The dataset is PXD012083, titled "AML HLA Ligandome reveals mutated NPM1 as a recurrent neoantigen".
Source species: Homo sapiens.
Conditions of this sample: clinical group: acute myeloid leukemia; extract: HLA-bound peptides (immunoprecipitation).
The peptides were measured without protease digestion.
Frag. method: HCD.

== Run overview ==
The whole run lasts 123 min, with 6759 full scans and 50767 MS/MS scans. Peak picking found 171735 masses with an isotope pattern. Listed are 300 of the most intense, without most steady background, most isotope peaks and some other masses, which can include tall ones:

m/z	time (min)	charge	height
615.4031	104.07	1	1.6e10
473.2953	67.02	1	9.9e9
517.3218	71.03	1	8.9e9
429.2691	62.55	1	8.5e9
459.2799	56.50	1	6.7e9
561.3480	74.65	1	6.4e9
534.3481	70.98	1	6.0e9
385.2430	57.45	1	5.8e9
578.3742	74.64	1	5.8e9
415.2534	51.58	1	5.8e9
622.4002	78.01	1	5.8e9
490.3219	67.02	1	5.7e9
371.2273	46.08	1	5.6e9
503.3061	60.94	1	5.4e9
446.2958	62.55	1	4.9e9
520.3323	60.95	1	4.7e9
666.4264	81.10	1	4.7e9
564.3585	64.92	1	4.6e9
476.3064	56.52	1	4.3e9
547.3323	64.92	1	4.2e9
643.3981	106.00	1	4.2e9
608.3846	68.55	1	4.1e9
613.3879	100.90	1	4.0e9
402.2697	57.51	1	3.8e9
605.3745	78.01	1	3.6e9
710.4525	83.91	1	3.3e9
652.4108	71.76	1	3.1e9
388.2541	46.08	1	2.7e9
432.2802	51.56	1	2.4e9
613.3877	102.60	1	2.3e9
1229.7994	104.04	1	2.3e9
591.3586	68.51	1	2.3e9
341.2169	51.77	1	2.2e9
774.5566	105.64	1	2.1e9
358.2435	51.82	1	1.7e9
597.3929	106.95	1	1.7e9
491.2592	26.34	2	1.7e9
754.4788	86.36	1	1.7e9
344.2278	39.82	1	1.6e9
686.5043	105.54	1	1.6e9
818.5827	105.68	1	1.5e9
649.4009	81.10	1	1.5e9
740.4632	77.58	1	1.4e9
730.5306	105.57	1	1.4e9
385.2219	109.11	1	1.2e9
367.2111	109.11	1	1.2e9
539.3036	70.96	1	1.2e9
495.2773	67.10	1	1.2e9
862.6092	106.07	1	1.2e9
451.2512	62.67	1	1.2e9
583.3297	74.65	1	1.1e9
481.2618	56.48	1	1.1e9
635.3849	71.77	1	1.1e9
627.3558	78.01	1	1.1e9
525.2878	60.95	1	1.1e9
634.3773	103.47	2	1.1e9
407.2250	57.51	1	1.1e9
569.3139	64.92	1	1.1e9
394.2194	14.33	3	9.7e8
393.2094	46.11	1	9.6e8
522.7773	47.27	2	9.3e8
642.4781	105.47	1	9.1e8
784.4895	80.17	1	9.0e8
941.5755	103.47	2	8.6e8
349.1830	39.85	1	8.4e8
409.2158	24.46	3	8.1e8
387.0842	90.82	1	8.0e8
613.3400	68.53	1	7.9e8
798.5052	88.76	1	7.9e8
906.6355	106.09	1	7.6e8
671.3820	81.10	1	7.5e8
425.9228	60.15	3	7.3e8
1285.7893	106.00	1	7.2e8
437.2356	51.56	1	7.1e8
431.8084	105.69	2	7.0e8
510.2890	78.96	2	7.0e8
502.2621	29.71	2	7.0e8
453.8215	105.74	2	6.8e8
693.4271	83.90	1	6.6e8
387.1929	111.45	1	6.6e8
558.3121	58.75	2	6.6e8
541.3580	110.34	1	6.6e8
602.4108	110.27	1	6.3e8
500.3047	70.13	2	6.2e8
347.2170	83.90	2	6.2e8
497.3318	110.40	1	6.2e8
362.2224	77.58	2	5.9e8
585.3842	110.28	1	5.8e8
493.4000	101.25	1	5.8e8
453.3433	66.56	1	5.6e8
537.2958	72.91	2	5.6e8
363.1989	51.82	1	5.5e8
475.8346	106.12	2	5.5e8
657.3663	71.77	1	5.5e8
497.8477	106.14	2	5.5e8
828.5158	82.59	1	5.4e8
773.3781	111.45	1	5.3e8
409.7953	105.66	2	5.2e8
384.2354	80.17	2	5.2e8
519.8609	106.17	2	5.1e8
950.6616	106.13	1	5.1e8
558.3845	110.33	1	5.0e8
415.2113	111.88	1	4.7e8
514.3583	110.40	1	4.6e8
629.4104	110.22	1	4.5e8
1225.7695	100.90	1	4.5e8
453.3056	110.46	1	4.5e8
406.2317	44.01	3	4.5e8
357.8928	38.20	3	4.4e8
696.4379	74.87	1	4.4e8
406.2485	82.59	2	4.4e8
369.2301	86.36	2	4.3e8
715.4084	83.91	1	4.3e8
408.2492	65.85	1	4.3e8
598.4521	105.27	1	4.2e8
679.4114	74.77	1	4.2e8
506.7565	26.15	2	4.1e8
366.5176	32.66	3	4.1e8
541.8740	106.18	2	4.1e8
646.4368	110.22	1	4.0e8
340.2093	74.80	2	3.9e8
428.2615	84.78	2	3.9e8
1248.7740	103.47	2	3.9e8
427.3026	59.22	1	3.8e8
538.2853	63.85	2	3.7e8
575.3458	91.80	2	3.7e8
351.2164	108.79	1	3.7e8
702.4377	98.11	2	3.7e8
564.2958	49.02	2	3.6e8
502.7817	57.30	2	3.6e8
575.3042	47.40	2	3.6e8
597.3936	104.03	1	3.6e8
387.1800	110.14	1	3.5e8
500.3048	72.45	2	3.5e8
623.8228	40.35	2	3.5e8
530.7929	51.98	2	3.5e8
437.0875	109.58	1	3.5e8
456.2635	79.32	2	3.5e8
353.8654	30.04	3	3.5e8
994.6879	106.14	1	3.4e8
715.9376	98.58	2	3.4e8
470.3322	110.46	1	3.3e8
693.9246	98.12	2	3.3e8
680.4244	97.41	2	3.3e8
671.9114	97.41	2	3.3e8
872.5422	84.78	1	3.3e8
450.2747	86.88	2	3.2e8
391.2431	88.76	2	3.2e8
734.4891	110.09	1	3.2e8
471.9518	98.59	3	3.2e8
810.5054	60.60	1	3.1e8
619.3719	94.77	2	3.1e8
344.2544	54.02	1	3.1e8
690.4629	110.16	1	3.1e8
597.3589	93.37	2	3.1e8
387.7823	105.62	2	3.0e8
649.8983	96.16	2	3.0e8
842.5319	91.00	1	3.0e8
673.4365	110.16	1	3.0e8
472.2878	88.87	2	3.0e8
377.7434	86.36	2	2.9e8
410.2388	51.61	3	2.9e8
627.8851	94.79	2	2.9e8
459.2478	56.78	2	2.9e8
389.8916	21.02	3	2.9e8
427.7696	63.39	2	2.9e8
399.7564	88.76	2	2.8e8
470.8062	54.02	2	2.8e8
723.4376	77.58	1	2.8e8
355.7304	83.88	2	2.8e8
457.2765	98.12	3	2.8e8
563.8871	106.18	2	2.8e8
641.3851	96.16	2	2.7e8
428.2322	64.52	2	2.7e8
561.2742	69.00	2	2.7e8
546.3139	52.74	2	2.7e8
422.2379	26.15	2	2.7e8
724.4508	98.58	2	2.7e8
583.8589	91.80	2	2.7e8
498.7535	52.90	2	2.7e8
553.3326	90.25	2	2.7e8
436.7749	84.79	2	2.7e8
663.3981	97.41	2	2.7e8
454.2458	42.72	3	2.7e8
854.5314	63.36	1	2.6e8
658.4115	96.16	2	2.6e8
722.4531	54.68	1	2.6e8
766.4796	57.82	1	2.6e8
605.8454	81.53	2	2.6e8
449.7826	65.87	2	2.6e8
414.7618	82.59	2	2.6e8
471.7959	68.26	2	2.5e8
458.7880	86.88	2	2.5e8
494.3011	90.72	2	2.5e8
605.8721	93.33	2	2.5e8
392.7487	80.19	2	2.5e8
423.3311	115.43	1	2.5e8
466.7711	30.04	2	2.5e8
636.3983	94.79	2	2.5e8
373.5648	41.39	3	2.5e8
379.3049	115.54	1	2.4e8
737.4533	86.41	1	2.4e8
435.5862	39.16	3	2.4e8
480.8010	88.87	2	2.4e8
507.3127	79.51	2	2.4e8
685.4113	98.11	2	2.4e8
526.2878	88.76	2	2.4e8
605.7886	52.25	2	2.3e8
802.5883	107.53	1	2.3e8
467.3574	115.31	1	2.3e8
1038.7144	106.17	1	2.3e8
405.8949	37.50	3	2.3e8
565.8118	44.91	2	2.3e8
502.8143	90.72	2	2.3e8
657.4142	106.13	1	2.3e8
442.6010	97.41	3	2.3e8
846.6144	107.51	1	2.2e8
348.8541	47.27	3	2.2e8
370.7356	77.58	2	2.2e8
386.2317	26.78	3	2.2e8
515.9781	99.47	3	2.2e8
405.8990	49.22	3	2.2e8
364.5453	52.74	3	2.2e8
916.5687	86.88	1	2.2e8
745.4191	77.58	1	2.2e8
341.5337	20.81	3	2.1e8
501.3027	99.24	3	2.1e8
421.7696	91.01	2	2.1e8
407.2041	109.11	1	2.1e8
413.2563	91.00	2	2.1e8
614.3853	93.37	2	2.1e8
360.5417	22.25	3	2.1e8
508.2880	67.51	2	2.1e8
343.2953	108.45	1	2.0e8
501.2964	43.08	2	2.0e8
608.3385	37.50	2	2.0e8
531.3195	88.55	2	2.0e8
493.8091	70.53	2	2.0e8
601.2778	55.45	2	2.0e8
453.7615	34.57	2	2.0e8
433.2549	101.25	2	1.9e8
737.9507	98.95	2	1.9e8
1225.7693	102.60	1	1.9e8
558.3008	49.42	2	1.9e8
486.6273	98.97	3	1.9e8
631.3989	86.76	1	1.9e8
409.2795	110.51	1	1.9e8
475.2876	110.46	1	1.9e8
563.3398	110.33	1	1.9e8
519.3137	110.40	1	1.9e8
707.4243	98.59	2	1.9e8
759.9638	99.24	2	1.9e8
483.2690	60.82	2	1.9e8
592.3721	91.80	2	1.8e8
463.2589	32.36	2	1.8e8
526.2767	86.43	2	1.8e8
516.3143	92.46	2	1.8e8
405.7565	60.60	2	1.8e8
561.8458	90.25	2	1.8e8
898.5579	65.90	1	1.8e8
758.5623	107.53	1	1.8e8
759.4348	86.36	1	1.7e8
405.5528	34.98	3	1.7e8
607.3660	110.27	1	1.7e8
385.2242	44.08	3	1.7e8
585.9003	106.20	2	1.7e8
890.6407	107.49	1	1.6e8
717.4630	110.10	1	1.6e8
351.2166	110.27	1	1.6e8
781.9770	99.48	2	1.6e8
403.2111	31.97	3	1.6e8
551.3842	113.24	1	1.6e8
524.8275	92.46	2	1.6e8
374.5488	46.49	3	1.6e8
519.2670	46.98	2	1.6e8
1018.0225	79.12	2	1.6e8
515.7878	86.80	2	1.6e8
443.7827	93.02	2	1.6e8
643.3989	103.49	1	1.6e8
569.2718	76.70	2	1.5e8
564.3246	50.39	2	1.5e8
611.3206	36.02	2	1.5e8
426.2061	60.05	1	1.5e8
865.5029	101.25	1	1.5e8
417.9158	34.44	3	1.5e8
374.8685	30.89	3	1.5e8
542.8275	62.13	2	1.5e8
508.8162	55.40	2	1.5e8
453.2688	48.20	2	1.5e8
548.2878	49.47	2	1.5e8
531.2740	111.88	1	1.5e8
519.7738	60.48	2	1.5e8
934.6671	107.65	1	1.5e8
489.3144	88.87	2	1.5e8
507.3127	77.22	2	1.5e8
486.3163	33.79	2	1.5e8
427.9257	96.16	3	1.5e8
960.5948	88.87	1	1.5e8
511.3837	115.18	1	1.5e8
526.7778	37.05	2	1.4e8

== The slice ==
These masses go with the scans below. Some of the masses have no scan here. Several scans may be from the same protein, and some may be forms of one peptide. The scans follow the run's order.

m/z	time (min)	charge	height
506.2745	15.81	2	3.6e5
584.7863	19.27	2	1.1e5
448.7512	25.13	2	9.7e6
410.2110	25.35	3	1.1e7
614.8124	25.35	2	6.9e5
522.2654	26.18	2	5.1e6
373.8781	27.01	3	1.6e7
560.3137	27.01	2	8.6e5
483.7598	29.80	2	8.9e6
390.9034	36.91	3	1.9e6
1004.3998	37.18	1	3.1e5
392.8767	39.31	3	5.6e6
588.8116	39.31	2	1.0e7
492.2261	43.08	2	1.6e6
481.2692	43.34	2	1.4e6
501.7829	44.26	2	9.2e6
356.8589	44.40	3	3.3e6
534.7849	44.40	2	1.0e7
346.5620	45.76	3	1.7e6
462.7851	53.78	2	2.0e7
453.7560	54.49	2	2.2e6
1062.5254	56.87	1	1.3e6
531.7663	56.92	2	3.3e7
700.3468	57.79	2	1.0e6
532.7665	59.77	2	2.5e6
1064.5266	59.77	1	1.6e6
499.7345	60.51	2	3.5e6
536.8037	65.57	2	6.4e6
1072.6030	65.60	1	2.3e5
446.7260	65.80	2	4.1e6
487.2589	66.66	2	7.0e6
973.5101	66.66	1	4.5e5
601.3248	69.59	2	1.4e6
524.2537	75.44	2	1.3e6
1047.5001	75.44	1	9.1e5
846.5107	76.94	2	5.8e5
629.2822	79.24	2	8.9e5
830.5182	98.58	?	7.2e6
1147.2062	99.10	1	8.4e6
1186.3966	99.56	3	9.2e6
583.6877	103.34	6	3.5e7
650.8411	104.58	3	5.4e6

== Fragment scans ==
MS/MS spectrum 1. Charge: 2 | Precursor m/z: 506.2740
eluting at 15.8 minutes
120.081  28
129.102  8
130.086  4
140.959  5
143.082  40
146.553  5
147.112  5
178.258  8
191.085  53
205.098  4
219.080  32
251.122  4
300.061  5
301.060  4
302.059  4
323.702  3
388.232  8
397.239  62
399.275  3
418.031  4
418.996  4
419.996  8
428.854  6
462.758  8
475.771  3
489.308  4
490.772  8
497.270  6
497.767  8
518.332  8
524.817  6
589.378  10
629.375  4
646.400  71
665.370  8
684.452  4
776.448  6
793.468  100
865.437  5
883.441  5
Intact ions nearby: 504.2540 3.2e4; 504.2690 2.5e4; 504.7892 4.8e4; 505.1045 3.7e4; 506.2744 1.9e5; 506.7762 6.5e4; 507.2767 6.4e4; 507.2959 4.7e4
Identified fragments: 147.112 y1 | 589.378 y5 | 646.400 y6 | 323.702 y6^2 | 793.468 y7 | 397.239 y7^2 | 462.758 y8^2 | 219.080 b2 | 865.437 b8 | 129.102 y1-H2O | 130.086 y1-NH3 | 629.375 y6-NH3 | 776.448 y7-NH3 | 388.232 y7-H2O^2 | 191.085 a2 | 497.270 prec-H2O^2 | 205.098 internal-FG | 120.081 immonium F
Candidate sequences: {"SMFGASRKK": "99%"}
From: CCR4-NOT transcription complex subunit 2 (CNOT2, Q9NZN8)

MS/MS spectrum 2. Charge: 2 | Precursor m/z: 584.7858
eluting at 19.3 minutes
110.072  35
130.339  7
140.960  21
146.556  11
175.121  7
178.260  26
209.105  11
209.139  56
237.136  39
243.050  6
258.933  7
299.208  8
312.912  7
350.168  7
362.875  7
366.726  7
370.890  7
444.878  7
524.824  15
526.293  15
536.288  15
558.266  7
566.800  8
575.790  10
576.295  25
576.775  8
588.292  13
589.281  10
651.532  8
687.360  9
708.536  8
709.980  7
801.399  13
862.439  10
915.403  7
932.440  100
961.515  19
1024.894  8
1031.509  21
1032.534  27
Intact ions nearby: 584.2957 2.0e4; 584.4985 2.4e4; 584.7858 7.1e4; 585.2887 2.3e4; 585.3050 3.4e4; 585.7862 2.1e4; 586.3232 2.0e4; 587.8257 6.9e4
Identified fragments: 175.121 y1 | 588.292 y5 | 687.360 y6 | 801.399 y7 | 932.440 y8 | 1031.509 y9 | 237.136 b2 | 350.168 b3-H2O | 209.139 a2 | 110.072 immonium H
Candidate sequences: {"HVMNVGNQNR": "99%"}
From: Kinesin-like protein KIF3B (KIF3B, O15066)

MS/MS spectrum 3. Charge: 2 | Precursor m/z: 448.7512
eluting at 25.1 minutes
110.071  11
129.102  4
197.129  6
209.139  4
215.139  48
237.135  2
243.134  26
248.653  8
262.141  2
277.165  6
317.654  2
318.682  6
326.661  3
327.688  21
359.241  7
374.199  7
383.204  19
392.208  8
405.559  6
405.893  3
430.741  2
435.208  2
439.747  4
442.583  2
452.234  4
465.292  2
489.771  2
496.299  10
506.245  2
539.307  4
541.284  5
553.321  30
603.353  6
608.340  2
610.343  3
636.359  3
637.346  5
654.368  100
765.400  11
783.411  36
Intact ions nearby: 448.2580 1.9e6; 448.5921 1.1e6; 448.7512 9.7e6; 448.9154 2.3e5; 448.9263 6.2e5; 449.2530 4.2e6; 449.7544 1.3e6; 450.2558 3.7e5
Identified fragments: 359.241 y3 | 496.299 y4 | 248.653 y4^2 | 553.321 y5 | 277.165 y5^2 | 654.368 y6 | 327.688 y6^2 | 783.411 y7 | 392.208 y7^2 | 243.134 b2 | 765.400 b7 | 383.204 b7^2 | 636.359 y6-H2O | 637.346 y6-NH3 | 318.682 y6-H2O^2 | 374.199 b7-H2O^2 | 215.139 a2 | 439.747 prec-H2O^2 | 452.234 internal-TGHR | 110.071 immonium H
Candidate sequences: {"LETGHRAL": "99%"}
From: Cyclin-dependent kinase 2-interacting protein (CINP, Q9BW66)

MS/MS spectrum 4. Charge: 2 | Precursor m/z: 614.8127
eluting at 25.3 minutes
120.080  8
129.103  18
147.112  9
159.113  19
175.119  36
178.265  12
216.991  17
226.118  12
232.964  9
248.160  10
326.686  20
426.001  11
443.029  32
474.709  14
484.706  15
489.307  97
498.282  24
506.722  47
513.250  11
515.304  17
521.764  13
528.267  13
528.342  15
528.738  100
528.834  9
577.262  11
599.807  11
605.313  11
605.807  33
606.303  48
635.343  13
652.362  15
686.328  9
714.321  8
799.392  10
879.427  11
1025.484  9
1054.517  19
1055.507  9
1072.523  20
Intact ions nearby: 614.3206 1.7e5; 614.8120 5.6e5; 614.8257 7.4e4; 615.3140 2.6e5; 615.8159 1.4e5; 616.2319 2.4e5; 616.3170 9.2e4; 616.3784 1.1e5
Identified fragments: 175.119 y1 | 515.304 y4 | 652.362 y5 | 326.686 y5^2 | 521.764 y8^2 | 577.262 b5 | 714.321 b6 | 1054.517 b9 | 498.282 y4-NH3 | 635.343 y5-NH3 | 1025.484 y8-NH3 | 513.250 y8-NH3^2 | 159.113 a2 | 686.328 a6 | 605.807 prec-H2O^2 | 606.303 prec-NH3^2 | 120.080 immonium F
Candidate sequences: {"SVFNEHPSRR": "90%"}
From: LIX1-like protein (LIX1L, Q8IVB5)

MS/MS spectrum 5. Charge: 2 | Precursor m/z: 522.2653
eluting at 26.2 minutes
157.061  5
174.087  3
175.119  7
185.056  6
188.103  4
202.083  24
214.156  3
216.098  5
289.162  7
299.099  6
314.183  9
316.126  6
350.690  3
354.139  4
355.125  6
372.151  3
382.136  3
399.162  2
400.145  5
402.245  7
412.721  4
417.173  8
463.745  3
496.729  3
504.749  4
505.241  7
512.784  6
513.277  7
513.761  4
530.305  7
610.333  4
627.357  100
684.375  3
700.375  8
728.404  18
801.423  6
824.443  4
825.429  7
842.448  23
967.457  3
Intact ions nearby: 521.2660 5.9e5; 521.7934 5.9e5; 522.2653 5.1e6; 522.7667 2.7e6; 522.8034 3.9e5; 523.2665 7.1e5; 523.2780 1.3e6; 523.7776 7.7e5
Identified fragments: 175.119 y1 | 289.162 y2 | 402.245 y3 | 530.305 y4 | 627.357 y5 | 314.183 y5^2 | 728.404 y6 | 842.448 y7 | 202.083 b2 | 316.126 b3 | 417.173 b4 | 513.277 y4-NH3 | 610.333 y5-NH3 | 824.443 y7-H2O | 825.429 y7-NH3 | 412.721 y7-H2O^2 | 185.056 b2-NH3 | 299.099 b3-NH3 | 399.162 b4-H2O | 400.145 b4-NH3 | 174.087 a2 | 188.103 internal-NT-CO | 216.098 internal-NT
Candidate sequences: {"SNNTPQLNR": "99%"}
From: CCR4-NOT transcription complex subunit 2 (CNOT2, Q9NZN8)

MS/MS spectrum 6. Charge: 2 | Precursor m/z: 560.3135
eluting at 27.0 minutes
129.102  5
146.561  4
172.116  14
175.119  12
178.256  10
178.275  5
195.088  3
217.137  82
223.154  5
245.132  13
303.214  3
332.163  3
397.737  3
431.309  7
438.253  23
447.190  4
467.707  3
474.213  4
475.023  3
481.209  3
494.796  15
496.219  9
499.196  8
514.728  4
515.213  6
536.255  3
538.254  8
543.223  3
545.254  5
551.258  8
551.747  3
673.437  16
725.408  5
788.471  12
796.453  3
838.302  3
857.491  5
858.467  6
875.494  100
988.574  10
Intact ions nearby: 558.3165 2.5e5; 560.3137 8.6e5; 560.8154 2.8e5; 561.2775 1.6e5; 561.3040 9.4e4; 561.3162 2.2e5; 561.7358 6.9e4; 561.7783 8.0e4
Identified fragments: 175.119 y1 | 303.214 y2 | 431.309 y3 | 673.437 y5 | 788.471 y6 | 875.494 y7 | 438.253 y7^2 | 988.574 y8 | 494.796 y8^2 | 245.132 b2 | 332.163 b3 | 447.190 b4 | 857.491 y7-H2O | 858.467 y7-NH3 | 217.137 a2
Candidate sequences: {"MISDIEKKR": "99%"}
From: Centromere protein U (CENPU, Q71F23)

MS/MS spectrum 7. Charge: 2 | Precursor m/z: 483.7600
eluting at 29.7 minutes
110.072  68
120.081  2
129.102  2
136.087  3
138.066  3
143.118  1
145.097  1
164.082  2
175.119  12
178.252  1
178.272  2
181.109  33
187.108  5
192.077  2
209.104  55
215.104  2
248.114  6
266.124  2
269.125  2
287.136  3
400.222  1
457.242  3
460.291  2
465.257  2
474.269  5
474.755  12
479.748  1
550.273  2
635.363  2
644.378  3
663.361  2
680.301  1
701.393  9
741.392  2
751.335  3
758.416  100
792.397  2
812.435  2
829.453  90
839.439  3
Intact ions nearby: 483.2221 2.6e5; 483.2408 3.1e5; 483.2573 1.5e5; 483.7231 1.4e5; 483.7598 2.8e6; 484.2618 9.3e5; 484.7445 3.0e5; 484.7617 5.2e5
Identified fragments: 175.119 y1 | 474.269 y4 | 644.378 y6 | 701.393 y7 | 758.416 y8 | 829.453 y9 | 209.104 b2 | 266.124 b3 | 550.273 b7 | 663.361 b8 | 792.397 b9 | 287.136 y2-NH3 | 400.222 y3-NH3 | 457.242 y4-NH3 | 741.392 y8-NH3 | 812.435 y9-NH3 | 248.114 b3-H2O | 181.109 a2 | 635.363 a8 | 474.755 prec-H2O^2 | 110.072 immonium H
Candidate sequences: {"HAGGGIGLER": "99%"}
From: Aspartate--tRNA ligase, cytoplasmic (DARS1, P14868)

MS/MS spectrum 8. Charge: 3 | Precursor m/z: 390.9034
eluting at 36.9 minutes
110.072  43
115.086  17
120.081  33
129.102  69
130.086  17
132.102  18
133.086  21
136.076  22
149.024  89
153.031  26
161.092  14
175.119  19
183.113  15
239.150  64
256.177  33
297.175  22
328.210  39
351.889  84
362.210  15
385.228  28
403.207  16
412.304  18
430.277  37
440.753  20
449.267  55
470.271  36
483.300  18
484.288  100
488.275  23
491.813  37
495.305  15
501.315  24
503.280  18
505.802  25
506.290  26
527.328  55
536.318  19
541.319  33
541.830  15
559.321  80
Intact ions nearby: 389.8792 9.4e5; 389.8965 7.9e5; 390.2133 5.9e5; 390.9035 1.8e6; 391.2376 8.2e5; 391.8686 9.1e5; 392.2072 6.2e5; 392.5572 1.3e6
Identified fragments: 161.092 y2 | 430.277 y4 | 559.321 y5 | 536.318 y9^2 | 256.177 b2 | 484.288 b4 | 449.267 b7^2 | 239.150 b2-NH3 | 120.081 b2-NH3^2 | 362.210 b6-H2O^2 | 440.753 b7-NH3^2 | 385.228 prec-NH3^3 | 470.271 internal-ERLA | 527.328 internal-KERL
Candidate sequences: {"VRLDKERLAA": "99%"}
From: Parafibromin (CDC73, Q6P1J9)

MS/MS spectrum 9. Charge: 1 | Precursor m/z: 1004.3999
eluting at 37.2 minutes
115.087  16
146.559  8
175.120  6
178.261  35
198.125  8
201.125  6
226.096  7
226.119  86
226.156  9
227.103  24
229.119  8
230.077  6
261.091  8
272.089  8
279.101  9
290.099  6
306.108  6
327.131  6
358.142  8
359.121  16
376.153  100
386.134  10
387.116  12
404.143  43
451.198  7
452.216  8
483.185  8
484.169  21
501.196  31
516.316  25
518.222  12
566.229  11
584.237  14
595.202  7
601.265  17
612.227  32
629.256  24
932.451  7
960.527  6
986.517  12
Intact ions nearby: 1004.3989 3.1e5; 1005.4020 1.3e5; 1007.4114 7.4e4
Identified fragments: 279.101 y2 | 376.153 y3 | 601.265 y5 | 290.099 b3 | 404.143 b4 | 501.196 b5 | 629.256 b6 | 261.091 y2-H2O | 358.142 y3-H2O | 584.237 y5-NH3 | 386.134 b4-H2O | 387.116 b4-NH3 | 483.185 b5-H2O | 484.169 b5-NH3 | 612.227 b6-NH3 | 198.125 internal-PQ-CO | 226.119 internal-PQ | 227.103 internal-PE | 230.077 internal-DN | 327.131 internal-DNP | 452.216 internal-PQPE
Candidate sequences: {"SSDNPQPEM": "99%"}
From: Segment polarity protein dishevelled homolog DVL-2 (DVL2, O14641)

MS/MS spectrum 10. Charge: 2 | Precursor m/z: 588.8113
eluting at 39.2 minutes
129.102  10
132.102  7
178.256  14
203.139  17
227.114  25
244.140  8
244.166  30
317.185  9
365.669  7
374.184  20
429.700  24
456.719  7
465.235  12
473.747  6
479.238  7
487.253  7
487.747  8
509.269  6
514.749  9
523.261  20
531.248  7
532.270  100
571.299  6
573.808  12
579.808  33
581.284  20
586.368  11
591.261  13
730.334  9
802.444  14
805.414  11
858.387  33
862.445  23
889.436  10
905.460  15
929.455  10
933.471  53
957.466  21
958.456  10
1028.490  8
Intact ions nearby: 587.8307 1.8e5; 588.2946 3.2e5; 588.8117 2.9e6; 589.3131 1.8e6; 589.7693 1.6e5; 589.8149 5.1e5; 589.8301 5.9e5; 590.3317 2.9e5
Identified fragments: 132.102 y1 | 203.139 y2 | 586.368 y5 | 802.444 y7 | 933.471 y8 | 244.140 b2 | 591.261 b5 | 374.184 b6^2 | 487.747 b8^2 | 523.261 b9^2 | 227.114 b2-NH3 | 730.334 b6-NH3 | 365.669 b6-NH3^2 | 858.387 b7-NH3 | 429.700 b7-NH3^2 | 957.466 b8-NH3 | 479.238 b8-NH3^2 | 1028.490 b9-NH3 | 514.749 b9-NH3^2 | 579.808 prec-H2O^2
Candidate sequences: {"SRMSERQVAL": "99%"}
From: Coronin-1A (CORO1A, P31146)

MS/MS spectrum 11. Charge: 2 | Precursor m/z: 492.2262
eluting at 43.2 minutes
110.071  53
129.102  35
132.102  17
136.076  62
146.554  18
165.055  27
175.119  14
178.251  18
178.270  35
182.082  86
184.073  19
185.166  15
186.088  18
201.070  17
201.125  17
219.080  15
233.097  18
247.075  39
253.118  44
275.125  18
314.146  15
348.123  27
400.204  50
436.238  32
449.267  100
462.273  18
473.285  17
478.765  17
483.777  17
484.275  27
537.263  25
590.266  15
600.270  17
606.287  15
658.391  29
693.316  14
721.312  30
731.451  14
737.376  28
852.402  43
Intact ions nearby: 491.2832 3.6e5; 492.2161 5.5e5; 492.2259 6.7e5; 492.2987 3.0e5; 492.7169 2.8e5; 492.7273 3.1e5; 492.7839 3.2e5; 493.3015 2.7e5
Identified fragments: 132.102 y1 | 400.204 y3 | 537.263 y4 | 737.376 y6 | 852.402 y7 | 247.075 b2 | 348.123 b3 | 721.312 b6 | 219.080 a2 | 693.316 a6 | 110.071 immonium H
Candidate sequences: {"MDTVHHML": "99%"}
From: Peptidyl-glycine alpha-amidating monooxygenase (PAM, P19021)

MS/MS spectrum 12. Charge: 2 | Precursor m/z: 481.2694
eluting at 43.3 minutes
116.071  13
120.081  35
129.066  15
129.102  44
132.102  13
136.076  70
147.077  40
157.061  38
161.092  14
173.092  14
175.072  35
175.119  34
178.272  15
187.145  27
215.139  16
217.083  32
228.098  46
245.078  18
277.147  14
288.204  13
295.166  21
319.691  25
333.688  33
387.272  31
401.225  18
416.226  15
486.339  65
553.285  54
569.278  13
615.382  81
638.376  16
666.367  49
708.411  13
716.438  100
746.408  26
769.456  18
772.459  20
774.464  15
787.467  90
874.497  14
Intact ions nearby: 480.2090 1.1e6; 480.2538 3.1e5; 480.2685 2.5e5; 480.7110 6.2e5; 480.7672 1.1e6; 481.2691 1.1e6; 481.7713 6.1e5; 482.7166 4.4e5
Identified fragments: 175.119 y1 | 288.204 y2 | 387.272 y3 | 486.339 y4 | 615.382 y5 | 716.438 y6 | 787.467 y7 | 874.497 y8 | 175.072 b2 | 769.456 y7-H2O | 157.061 b2-H2O | 228.098 b3-H2O | 147.077 a2 | 173.092 internal-AT
Candidate sequences: {"SSATEVVLR": "99%"}
From: Bridging integrator 2 (BIN2, Q9UBW5)

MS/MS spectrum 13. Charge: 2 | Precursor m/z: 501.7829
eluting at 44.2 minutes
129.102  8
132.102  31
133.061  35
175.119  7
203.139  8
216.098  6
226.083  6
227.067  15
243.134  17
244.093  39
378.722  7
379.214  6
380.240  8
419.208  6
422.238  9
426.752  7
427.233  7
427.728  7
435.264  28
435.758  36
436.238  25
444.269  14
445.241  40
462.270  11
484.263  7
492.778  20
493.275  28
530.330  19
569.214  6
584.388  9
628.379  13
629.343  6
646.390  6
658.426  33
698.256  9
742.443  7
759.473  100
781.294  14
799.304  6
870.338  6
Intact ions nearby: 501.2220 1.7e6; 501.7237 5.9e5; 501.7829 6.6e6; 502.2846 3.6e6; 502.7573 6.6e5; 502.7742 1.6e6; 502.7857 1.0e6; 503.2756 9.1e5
Identified fragments: 132.102 y1 | 530.330 y4 | 658.426 y5 | 759.473 y6 | 380.240 y6^2 | 444.269 y7^2 | 244.093 b2 | 629.343 b5 | 436.238 b7^2 | 243.134 y2-H2O | 742.443 y6-NH3 | 435.264 y7-H2O^2 | 435.758 y7-NH3^2 | 226.083 b2-H2O | 227.067 b2-NH3 | 427.233 b7-H2O^2 | 216.098 a2 | 492.778 prec-H2O^2 | 493.275 prec-NH3^2
Candidate sequences: {"DQTKRLEL": "99%"}
From: Kinesin-like protein KIF3B (KIF3B, O15066)

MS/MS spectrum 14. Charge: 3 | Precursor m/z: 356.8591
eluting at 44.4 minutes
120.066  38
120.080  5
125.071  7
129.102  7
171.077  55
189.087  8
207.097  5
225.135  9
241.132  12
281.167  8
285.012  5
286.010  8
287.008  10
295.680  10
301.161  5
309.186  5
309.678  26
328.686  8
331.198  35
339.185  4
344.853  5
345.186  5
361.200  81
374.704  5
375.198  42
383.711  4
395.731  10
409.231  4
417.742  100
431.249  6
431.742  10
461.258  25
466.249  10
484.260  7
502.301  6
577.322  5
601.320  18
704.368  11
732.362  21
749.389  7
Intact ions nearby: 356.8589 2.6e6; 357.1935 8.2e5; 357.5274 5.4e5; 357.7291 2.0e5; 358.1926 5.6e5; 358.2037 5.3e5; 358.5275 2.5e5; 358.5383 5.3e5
Identified fragments: 120.066 y1 | 207.097 y2 | 484.260 y8^2 | 281.167 b4^2 | 309.678 b5^2 | 749.389 b6 | 375.198 b6^2 | 431.742 b7^2 | 189.087 y2-H2O | 241.132 b2-NH3 | 601.320 b5-NH3 | 301.161 b5-NH3^2 | 732.362 b6-NH3 | 466.249 b8-H2O^2 | 361.200 internal-FRG | 120.080 immonium F
Candidate sequences: {"TRFRGMIST": "99%"}
From: SH3KBP1-binding protein 1 (SHKBP1, Q8TBC3) (or a close relative)

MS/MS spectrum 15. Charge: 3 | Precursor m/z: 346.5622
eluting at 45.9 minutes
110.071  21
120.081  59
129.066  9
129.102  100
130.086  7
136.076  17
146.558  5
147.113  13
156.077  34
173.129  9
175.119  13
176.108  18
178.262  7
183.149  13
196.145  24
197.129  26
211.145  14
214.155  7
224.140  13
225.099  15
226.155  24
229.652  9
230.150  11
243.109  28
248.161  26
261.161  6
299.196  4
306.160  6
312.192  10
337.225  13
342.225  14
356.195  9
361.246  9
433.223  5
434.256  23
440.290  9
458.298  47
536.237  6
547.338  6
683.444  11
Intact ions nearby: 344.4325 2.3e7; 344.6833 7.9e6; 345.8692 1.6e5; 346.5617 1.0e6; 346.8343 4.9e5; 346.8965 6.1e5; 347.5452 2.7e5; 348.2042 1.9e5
Identified fragments: 147.113 y1 | 248.161 y2 | 361.246 y3 | 458.298 y4 | 229.652 y4^2 | 683.444 y6 | 342.225 y6^2 | 129.102 y1-H2O | 130.086 y1-NH3 | 230.150 y2-H2O | 440.290 y4-H2O | 224.140 b2-H2O | 337.225 b3-H2O | 214.155 a2 | 312.192 internal-PLT
Candidate sequences: {"QILPKPLTK": "99%"}
From: Putative Polycomb group protein ASXL2 (ASXL2, Q76L83)

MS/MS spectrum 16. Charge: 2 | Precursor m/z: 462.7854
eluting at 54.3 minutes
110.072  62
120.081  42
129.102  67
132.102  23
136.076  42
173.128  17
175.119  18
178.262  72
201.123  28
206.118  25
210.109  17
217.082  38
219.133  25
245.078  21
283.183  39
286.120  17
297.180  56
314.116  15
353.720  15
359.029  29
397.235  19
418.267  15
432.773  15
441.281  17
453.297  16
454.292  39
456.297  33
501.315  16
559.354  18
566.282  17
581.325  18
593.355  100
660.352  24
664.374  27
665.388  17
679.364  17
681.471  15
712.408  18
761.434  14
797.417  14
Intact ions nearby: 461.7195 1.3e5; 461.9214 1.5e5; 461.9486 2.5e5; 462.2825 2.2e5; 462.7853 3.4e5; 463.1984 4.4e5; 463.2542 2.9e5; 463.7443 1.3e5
Identified fragments: no ion series assigned
Candidate sequences: no confident match

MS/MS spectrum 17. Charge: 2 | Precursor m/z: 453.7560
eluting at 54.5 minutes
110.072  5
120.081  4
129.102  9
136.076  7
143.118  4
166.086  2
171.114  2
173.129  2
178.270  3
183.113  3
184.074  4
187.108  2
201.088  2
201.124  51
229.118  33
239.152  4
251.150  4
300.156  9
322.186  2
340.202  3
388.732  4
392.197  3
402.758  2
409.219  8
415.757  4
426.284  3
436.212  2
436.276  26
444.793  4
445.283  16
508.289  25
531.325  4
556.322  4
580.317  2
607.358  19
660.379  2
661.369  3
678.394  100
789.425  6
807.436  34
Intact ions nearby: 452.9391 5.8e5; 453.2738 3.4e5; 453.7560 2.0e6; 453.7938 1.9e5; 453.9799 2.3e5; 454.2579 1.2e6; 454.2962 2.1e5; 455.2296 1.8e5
Identified fragments: 166.086 y1 | 409.219 y3 | 508.289 y4 | 607.358 y5 | 678.394 y6 | 807.436 y7 | 229.118 b2 | 300.156 b3 | 392.197 y3-NH3 | 660.379 y6-H2O | 661.369 y6-NH3 | 789.425 y7-H2O | 201.124 a2 | 143.118 internal-AV-CO | 171.114 internal-AV | 201.088 internal-EA | 426.284 internal-AVVR | 120.081 immonium F
Candidate sequences: {"VEAVVRSF": "99%"}
From: LIX1-like protein (LIX1L, Q8IVB5)

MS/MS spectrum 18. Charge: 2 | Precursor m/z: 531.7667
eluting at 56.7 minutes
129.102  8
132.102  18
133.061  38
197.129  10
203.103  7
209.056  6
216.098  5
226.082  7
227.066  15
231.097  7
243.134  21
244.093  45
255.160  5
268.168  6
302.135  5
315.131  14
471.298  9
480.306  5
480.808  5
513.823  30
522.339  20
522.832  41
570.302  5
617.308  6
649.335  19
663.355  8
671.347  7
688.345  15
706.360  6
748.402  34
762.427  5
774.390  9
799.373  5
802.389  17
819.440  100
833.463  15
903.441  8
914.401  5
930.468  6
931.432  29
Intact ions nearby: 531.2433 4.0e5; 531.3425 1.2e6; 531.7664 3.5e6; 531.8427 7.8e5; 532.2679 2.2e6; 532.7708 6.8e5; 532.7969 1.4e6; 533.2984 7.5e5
Identified fragments: 132.102 y1 | 649.335 y5 | 748.402 y6 | 819.440 y7 | 244.093 b2 | 315.131 b3 | 570.302 b5 | 671.347 b6 | 802.389 b7 | 931.432 b8 | 243.134 y2-H2O | 930.468 y8-NH3 | 226.082 b2-H2O | 227.066 b2-NH3 | 914.401 b8-NH3 | 216.098 a2 | 774.390 a7 | 903.441 a8
Candidate sequences: {"DQAVRTMEI": "99%"}
From: Bridging integrator 2 (BIN2, Q9UBW5)

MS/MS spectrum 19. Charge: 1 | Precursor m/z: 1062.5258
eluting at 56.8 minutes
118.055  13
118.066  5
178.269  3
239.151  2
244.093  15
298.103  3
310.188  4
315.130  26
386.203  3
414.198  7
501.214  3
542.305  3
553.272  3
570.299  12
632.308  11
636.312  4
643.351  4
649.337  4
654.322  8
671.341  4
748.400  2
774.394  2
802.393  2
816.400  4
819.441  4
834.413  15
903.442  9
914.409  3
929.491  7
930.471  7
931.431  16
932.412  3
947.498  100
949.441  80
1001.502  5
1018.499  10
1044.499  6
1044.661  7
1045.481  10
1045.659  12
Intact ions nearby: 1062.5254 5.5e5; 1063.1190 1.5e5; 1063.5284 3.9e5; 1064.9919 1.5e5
Same neutral mass as scan 18, at another charge and at about the same time. Shared peaks include that scan's b3, b5, b6, b7, b8, y5, y6 and y7.
Identified fragments: 649.337 y5 | 748.400 y6 | 819.441 y7 | 947.498 y8 | 244.093 b2 | 315.130 b3 | 414.198 b4 | 570.299 b5 | 671.341 b6 | 802.393 b7 | 931.431 b8 | 632.308 y5-NH3 | 929.491 y8-H2O | 930.471 y8-NH3 | 553.272 b5-NH3 | 654.322 b6-NH3 | 914.409 b8-NH3 | 386.203 a4 | 542.305 a5 | 643.351 a6 | 774.394 a7 | 903.442 a8
Candidate sequences: {"DQAVRTMEI": "99%"}
From: Bridging integrator 2 (BIN2, Q9UBW5)

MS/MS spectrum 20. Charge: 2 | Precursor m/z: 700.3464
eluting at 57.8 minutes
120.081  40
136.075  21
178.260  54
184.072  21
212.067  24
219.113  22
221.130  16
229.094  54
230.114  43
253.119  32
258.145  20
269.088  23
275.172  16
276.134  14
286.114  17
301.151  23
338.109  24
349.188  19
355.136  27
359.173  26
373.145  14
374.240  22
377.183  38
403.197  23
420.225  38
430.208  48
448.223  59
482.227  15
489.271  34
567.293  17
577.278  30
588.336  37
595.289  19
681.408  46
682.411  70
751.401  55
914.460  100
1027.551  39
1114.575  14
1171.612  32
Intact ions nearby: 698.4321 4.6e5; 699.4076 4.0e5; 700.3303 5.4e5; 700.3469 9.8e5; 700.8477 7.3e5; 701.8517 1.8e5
Identified fragments: 275.172 y2 | 374.240 y3 | 489.271 y4 | 588.336 y5 | 751.401 y6 | 914.460 y7 | 1027.551 y8 | 1114.575 y9 | 1171.612 y10 | 229.094 b2 | 286.114 b3 | 373.145 b4 | 258.145 y2-NH3 | 212.067 b2-NH3 | 269.088 b3-NH3 | 355.136 b4-H2O | 136.075 immonium Y
Candidate sequences: {"NNGSIYYVDVQK": "99%"}
From: SH3KBP1-binding protein 1 (SHKBP1, Q8TBC3)

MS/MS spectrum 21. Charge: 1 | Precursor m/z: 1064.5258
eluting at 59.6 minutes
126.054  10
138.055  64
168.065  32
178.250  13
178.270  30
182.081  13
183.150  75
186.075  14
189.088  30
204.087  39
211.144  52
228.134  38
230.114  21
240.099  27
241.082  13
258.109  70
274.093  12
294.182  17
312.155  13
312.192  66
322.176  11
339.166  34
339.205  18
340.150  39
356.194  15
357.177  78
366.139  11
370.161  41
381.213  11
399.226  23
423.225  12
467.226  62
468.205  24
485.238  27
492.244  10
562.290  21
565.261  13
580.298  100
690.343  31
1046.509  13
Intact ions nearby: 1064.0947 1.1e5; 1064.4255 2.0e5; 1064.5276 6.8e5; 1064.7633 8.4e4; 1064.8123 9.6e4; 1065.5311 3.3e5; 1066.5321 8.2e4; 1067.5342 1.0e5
Identified fragments: 182.081 y1 | 370.161 y3 | 580.298 y5 | 258.109 b2 | 357.177 b3 | 485.238 b4 | 562.290 y5-H2O | 690.343 y6-H2O | 467.226 b4-H2O | 468.205 b4-NH3 | 565.261 b5-NH3 | 230.114 a2 | 1046.509 prec-H2O | 183.150 internal-PI-CO | 189.088 internal-TS | 211.144 internal-PI | 228.134 internal-VQ | 294.182 internal-PIT-H2O | 312.192 internal-PIT | 339.205 internal-QPI | 399.226 internal-PITS
Candidate sequences: {"QEVQPITSY": "99%"}
From: SH3KBP1-binding protein 1 (SHKBP1, Q8TBC3)

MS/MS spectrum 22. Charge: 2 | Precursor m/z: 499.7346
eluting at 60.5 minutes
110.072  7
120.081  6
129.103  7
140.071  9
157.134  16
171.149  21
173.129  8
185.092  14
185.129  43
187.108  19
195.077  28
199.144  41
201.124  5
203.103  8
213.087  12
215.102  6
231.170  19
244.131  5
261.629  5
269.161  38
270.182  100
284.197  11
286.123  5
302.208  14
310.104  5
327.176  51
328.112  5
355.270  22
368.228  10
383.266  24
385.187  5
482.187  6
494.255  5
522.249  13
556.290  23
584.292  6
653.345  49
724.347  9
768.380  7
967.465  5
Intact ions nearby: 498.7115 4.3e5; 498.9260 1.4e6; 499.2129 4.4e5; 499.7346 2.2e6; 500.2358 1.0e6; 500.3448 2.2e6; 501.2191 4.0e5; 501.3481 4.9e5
Identified fragments: 269.161 y2 | 368.228 y3 | 556.290 y5 | 653.345 y6 | 327.176 y6^2 | 213.087 b2-H2O | 328.112 b3-H2O | 482.187 b5-H2O | 203.103 a2 | 286.123 internal-PGM | 522.249 internal-PGMVH | 110.072 immonium H
Candidate sequences: {"ETDPGMVHL": "99%"}
From: CCR4-NOT transcription complex subunit 2 (CNOT2, Q9NZN8)

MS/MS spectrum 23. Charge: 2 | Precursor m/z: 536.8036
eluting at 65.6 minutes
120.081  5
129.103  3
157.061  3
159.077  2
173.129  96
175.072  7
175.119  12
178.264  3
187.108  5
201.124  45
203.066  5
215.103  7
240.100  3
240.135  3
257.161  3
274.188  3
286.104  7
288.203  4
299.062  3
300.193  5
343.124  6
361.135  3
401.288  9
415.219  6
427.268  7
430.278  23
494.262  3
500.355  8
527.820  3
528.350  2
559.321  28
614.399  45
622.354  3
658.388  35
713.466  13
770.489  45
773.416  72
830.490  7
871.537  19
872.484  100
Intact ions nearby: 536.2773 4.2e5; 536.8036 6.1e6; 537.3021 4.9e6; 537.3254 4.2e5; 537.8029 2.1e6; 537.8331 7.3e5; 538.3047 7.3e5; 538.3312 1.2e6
Identified fragments: 175.119 y1 | 274.188 y2 | 430.278 y4 | 559.321 y5 | 658.388 y6 | 773.416 y7 | 872.484 y8 | 201.124 b2 | 300.193 b3 | 415.219 b4 | 257.161 y2-NH3 | 173.129 a2 | 187.108 internal-VD-CO | 215.103 internal-VD
Candidate sequences: {"SIVDVEGVVR": "99%"}
From: Aspartate--tRNA ligase, cytoplasmic (DARS1, P14868)

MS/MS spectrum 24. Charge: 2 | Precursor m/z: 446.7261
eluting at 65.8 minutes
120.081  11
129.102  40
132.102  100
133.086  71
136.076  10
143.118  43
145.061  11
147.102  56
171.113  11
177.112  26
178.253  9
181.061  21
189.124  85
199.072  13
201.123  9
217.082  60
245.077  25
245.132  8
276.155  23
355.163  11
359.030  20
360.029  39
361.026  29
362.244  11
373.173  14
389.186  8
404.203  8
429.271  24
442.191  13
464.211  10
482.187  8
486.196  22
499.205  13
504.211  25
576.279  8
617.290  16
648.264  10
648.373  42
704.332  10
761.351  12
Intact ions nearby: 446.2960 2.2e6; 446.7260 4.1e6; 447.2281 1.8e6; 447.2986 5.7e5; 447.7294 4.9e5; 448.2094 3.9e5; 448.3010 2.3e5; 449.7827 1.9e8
Identified fragments: 132.102 y1 | 189.124 y2 | 276.155 y3 | 648.373 y6 | 245.077 b2 | 373.173 b3 | 504.211 b4 | 617.290 b5 | 704.332 b6 | 761.351 b7 | 171.113 y2-H2O | 355.163 b3-H2O | 217.082 a2 | 145.061 internal-SG | 201.123 internal-LS | 245.132 internal-ML | 389.186 internal-EKM
Candidate sequences: {"DEKMLSGL": "99%"}
From: Condensin complex subunit 2 (NCAPH, Q15003)

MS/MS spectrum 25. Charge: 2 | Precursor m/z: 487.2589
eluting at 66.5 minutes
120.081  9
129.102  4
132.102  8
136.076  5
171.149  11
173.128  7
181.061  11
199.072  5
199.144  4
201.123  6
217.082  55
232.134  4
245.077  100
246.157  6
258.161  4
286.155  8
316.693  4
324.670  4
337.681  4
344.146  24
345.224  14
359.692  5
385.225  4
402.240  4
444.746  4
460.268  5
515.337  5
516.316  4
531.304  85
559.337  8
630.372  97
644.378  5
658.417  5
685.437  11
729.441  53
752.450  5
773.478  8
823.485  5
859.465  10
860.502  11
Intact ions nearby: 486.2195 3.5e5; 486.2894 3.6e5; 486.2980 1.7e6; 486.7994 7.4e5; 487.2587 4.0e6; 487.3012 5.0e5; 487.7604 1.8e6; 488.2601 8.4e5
Identified fragments: 246.157 y2 | 345.224 y3 | 531.304 y4 | 630.372 y5 | 729.441 y6 | 245.077 b2 | 344.146 b3 | 217.082 a2 | 171.149 internal-VV-CO | 199.144 internal-VV | 258.161 internal-VW-CO | 286.155 internal-VW | 385.225 internal-VVW
Candidate sequences: {"DEVVWVRA": "99%"}
From: Aspartate--tRNA ligase, cytoplasmic (DARS1, P14868)

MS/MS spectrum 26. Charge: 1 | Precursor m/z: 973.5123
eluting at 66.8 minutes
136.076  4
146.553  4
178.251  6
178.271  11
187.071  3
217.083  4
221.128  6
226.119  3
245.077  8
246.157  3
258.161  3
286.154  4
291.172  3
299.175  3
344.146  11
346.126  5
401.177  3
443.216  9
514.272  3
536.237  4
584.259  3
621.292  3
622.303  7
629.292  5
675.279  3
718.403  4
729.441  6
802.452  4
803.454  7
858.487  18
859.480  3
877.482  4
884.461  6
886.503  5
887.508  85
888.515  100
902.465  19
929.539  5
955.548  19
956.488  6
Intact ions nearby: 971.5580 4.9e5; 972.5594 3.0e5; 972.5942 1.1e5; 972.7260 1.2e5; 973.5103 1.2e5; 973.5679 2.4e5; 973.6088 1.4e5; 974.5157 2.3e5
Same neutral mass as scan 25, at another charge and at about the same time. Recurring here: scan 25's b2, b3, y2 and y6.
Identified fragments: 246.157 y2 | 729.441 y6 | 858.487 y7 | 245.077 b2 | 344.146 b3 | 443.216 b4 | 629.292 b5 | 884.461 b7 | 514.272 y4-NH3 | 217.083 a2 | 956.488 prec-NH3
Candidate sequences: {"DEVVWVRA": "99%"}
From: Aspartate--tRNA ligase, cytoplasmic (DARS1, P14868)

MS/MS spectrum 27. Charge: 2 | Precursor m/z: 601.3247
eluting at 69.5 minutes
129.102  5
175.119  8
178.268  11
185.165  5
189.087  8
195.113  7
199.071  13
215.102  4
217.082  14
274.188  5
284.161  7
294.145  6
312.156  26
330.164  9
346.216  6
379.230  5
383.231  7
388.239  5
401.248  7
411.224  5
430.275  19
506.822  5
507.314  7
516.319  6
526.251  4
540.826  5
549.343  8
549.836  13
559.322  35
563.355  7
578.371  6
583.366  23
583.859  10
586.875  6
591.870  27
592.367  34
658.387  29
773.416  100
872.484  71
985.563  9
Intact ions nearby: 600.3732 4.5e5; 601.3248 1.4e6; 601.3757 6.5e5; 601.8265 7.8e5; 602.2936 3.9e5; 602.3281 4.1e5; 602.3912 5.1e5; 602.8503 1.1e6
Relative to scan 23, the neutral mass is about 129.04 Da heavier. Recurring here: scan 23's y1, y2, y4, y5, y6, y7 and y8. Moved by the same mass: scan 23's b2 to 330.164 (b3 here).
Identified fragments: 175.119 y1 | 274.188 y2 | 430.275 y4 | 559.322 y5 | 658.387 y6 | 773.416 y7 | 872.484 y8 | 985.563 y9 | 217.082 b2 | 330.164 b3 | 199.071 b2-H2O | 312.156 b3-H2O | 411.224 b4-H2O | 526.251 b5-H2O | 189.087 a2 | 215.102 internal-VD
Candidate sequences: {"ESIVDVEGVVR": "99%"}
From: Aspartate--tRNA ligase, cytoplasmic (DARS1, P14868)

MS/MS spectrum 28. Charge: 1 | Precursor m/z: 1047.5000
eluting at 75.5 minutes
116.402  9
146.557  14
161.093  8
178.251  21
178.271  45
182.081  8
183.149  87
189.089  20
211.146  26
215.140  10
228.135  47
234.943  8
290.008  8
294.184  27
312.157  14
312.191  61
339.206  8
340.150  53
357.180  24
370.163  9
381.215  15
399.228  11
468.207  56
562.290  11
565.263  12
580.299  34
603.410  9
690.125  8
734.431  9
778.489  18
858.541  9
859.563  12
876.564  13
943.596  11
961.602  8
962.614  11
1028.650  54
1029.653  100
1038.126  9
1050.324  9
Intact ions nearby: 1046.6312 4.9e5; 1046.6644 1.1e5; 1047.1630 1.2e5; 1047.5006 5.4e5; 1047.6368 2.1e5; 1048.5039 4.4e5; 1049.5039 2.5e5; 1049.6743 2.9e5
Relative to scan 21, the neutral mass is about 17.03 Da lighter. Recurring here: that scan's y1, y3 and y5. Shifted by that mass: scan 21's b3 to 340.150, b4 to 468.207.
Identified fragments: 182.081 y1 | 370.163 y3 | 580.299 y5 | 340.150 b3 | 468.207 b4 | 565.263 b5 | 562.290 y5-H2O | 312.157 a3 | 294.184 internal-PIT-H2O | 312.191 internal-PIT | 339.206 internal-QPI | 357.180 internal-EVQ
Candidate sequences: {"[Gln->pyro-Glu]-QEVQPITSY": "99%"}
From: SH3KBP1-binding protein 1 (SHKBP1, Q8TBC3)

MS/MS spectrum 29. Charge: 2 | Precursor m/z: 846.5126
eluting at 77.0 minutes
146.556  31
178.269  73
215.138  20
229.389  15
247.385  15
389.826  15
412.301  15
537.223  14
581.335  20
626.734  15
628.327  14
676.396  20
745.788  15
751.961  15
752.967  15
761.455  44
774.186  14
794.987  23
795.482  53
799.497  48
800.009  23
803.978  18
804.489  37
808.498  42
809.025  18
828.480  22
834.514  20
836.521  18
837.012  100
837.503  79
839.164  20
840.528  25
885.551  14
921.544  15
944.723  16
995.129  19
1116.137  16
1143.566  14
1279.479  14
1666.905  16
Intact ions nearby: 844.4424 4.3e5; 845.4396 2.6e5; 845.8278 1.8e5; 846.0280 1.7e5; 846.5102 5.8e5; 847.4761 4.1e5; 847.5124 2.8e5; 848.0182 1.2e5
Identified fragments: no ion series assigned
Candidate sequences: none found

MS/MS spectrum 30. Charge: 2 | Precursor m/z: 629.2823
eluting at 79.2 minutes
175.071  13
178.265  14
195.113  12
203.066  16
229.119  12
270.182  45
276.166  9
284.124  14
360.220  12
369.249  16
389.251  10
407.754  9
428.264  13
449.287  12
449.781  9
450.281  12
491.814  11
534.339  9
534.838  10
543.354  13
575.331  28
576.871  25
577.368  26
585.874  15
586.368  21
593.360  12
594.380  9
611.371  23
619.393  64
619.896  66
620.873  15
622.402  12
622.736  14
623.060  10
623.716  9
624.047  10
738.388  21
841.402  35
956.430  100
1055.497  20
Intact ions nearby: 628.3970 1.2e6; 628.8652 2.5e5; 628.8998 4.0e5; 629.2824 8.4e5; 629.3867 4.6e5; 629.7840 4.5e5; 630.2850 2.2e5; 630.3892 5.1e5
Identified fragments: 276.166 y2 | 389.251 y3 | 575.331 y4 | 738.388 y5 | 841.402 y6 | 956.430 y7 | 1055.497 y8 | 203.066 b2 | 284.124 b3-H2O | 175.071 a2
Candidate sequences: {"DSVDCYWITR": "99%"}
From: TBC1 domain family member 7 (TBC1D7, Q9P0N9)

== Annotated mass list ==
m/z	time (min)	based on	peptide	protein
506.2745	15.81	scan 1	SMFGASRKK	CNOT2
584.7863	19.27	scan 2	HVMNVGNQNR	KIF3B
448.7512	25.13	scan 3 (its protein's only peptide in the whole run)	LETGHRAL	CINP (rests on one peptide)
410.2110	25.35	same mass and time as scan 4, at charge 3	SVFNEHPSRR	LIX1L
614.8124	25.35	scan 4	SVFNEHPSRR	LIX1L
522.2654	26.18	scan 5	SNNTPQLNR	CNOT2
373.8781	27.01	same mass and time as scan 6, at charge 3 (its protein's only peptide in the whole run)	MISDIEKKR	CENPU (rests on one peptide)
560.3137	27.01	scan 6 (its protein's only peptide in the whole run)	MISDIEKKR	CENPU (rests on one peptide)
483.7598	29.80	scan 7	HAGGGIGLER	DARS1
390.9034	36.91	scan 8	VRLDKERLAA	CDC73
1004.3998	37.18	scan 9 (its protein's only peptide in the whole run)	SSDNPQPEM	DVL2 (rests on one peptide)
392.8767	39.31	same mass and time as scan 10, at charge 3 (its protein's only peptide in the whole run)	SRMSERQVAL	CORO1A (rests on one peptide)
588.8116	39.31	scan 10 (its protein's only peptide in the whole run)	SRMSERQVAL	CORO1A (rests on one peptide)
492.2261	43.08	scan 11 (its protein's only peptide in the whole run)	MDTVHHML	PAM (rests on one peptide)
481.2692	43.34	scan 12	SSATEVVLR	BIN2
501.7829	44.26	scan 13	DQTKRLEL	KIF3B
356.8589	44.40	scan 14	TRFRGMIST	SHKBP1 (or a close relative)
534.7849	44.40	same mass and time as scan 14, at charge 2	TRFRGMIST	SHKBP1 (or a close relative)
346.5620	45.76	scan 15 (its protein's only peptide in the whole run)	QILPKPLTK	ASXL2 (rests on one peptide)
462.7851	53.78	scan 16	unlabelled	-
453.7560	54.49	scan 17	VEAVVRSF	LIX1L
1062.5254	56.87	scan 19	DQAVRTMEI	BIN2
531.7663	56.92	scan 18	DQAVRTMEI	BIN2
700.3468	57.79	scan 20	NNGSIYYVDVQK	SHKBP1
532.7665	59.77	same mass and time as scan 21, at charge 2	QEVQPITSY	SHKBP1
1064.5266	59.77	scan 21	QEVQPITSY	SHKBP1
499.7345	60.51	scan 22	ETDPGMVHL	CNOT2
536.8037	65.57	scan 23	SIVDVEGVVR	DARS1
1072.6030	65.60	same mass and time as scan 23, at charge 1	SIVDVEGVVR	DARS1
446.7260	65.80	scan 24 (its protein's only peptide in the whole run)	DEKMLSGL	NCAPH (rests on one peptide)
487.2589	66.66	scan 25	DEVVWVRA	DARS1
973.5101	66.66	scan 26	DEVVWVRA	DARS1
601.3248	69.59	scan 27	ESIVDVEGVVR	DARS1
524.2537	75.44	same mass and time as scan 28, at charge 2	[Gln->pyro-Glu]-QEVQPITSY	SHKBP1
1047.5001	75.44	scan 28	[Gln->pyro-Glu]-QEVQPITSY	SHKBP1
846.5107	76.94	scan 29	unlabelled	-
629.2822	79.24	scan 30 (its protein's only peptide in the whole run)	DSVDCYWITR	TBC1D7 (rests on one peptide)
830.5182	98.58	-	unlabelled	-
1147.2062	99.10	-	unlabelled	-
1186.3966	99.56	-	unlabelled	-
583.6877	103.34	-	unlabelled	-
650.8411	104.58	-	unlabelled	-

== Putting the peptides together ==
- Scans 1, 5 and 22: 3 peptides of CCR4-NOT transcription complex subunit 2 (CNOT2, Q9NZN8). These scans cover residues 20-28, 90-98 and 368-376 of its 540 residues.
- Scans 2 and 13: 2 peptides of Kinesin-like protein KIF3B (KIF3B, O15066). These scans cover residues 159-166 and 192-201 of its 747 residues.
- Scans 4 and 17: 2 peptides of LIX1-like protein (LIX1L, Q8IVB5). These scans cover residues 81-88 and 172-181 of its 337 residues.
- Scans 7, 23, 25, 26 and 27: 4 peptides of Aspartate--tRNA ligase, cytoplasmic (DARS1, P14868). These scans cover residues 57-64, 111-121 and 466-475 of its 501 residues.
- Scans 12, 18 and 19: 2 peptides of Bridging integrator 2 (BIN2, Q9UBW5). These scans cover residues 119-127 and 382-390 of its 565 residues.
- Scans 14, 20, 21 and 28: 3 peptides of SH3KBP1-binding protein 1 (SHKBP1, Q8TBC3). These scans cover residues 322-330, 342-353 and 459-467 of its 707 residues. 1 of the peptides could also come from a close relative.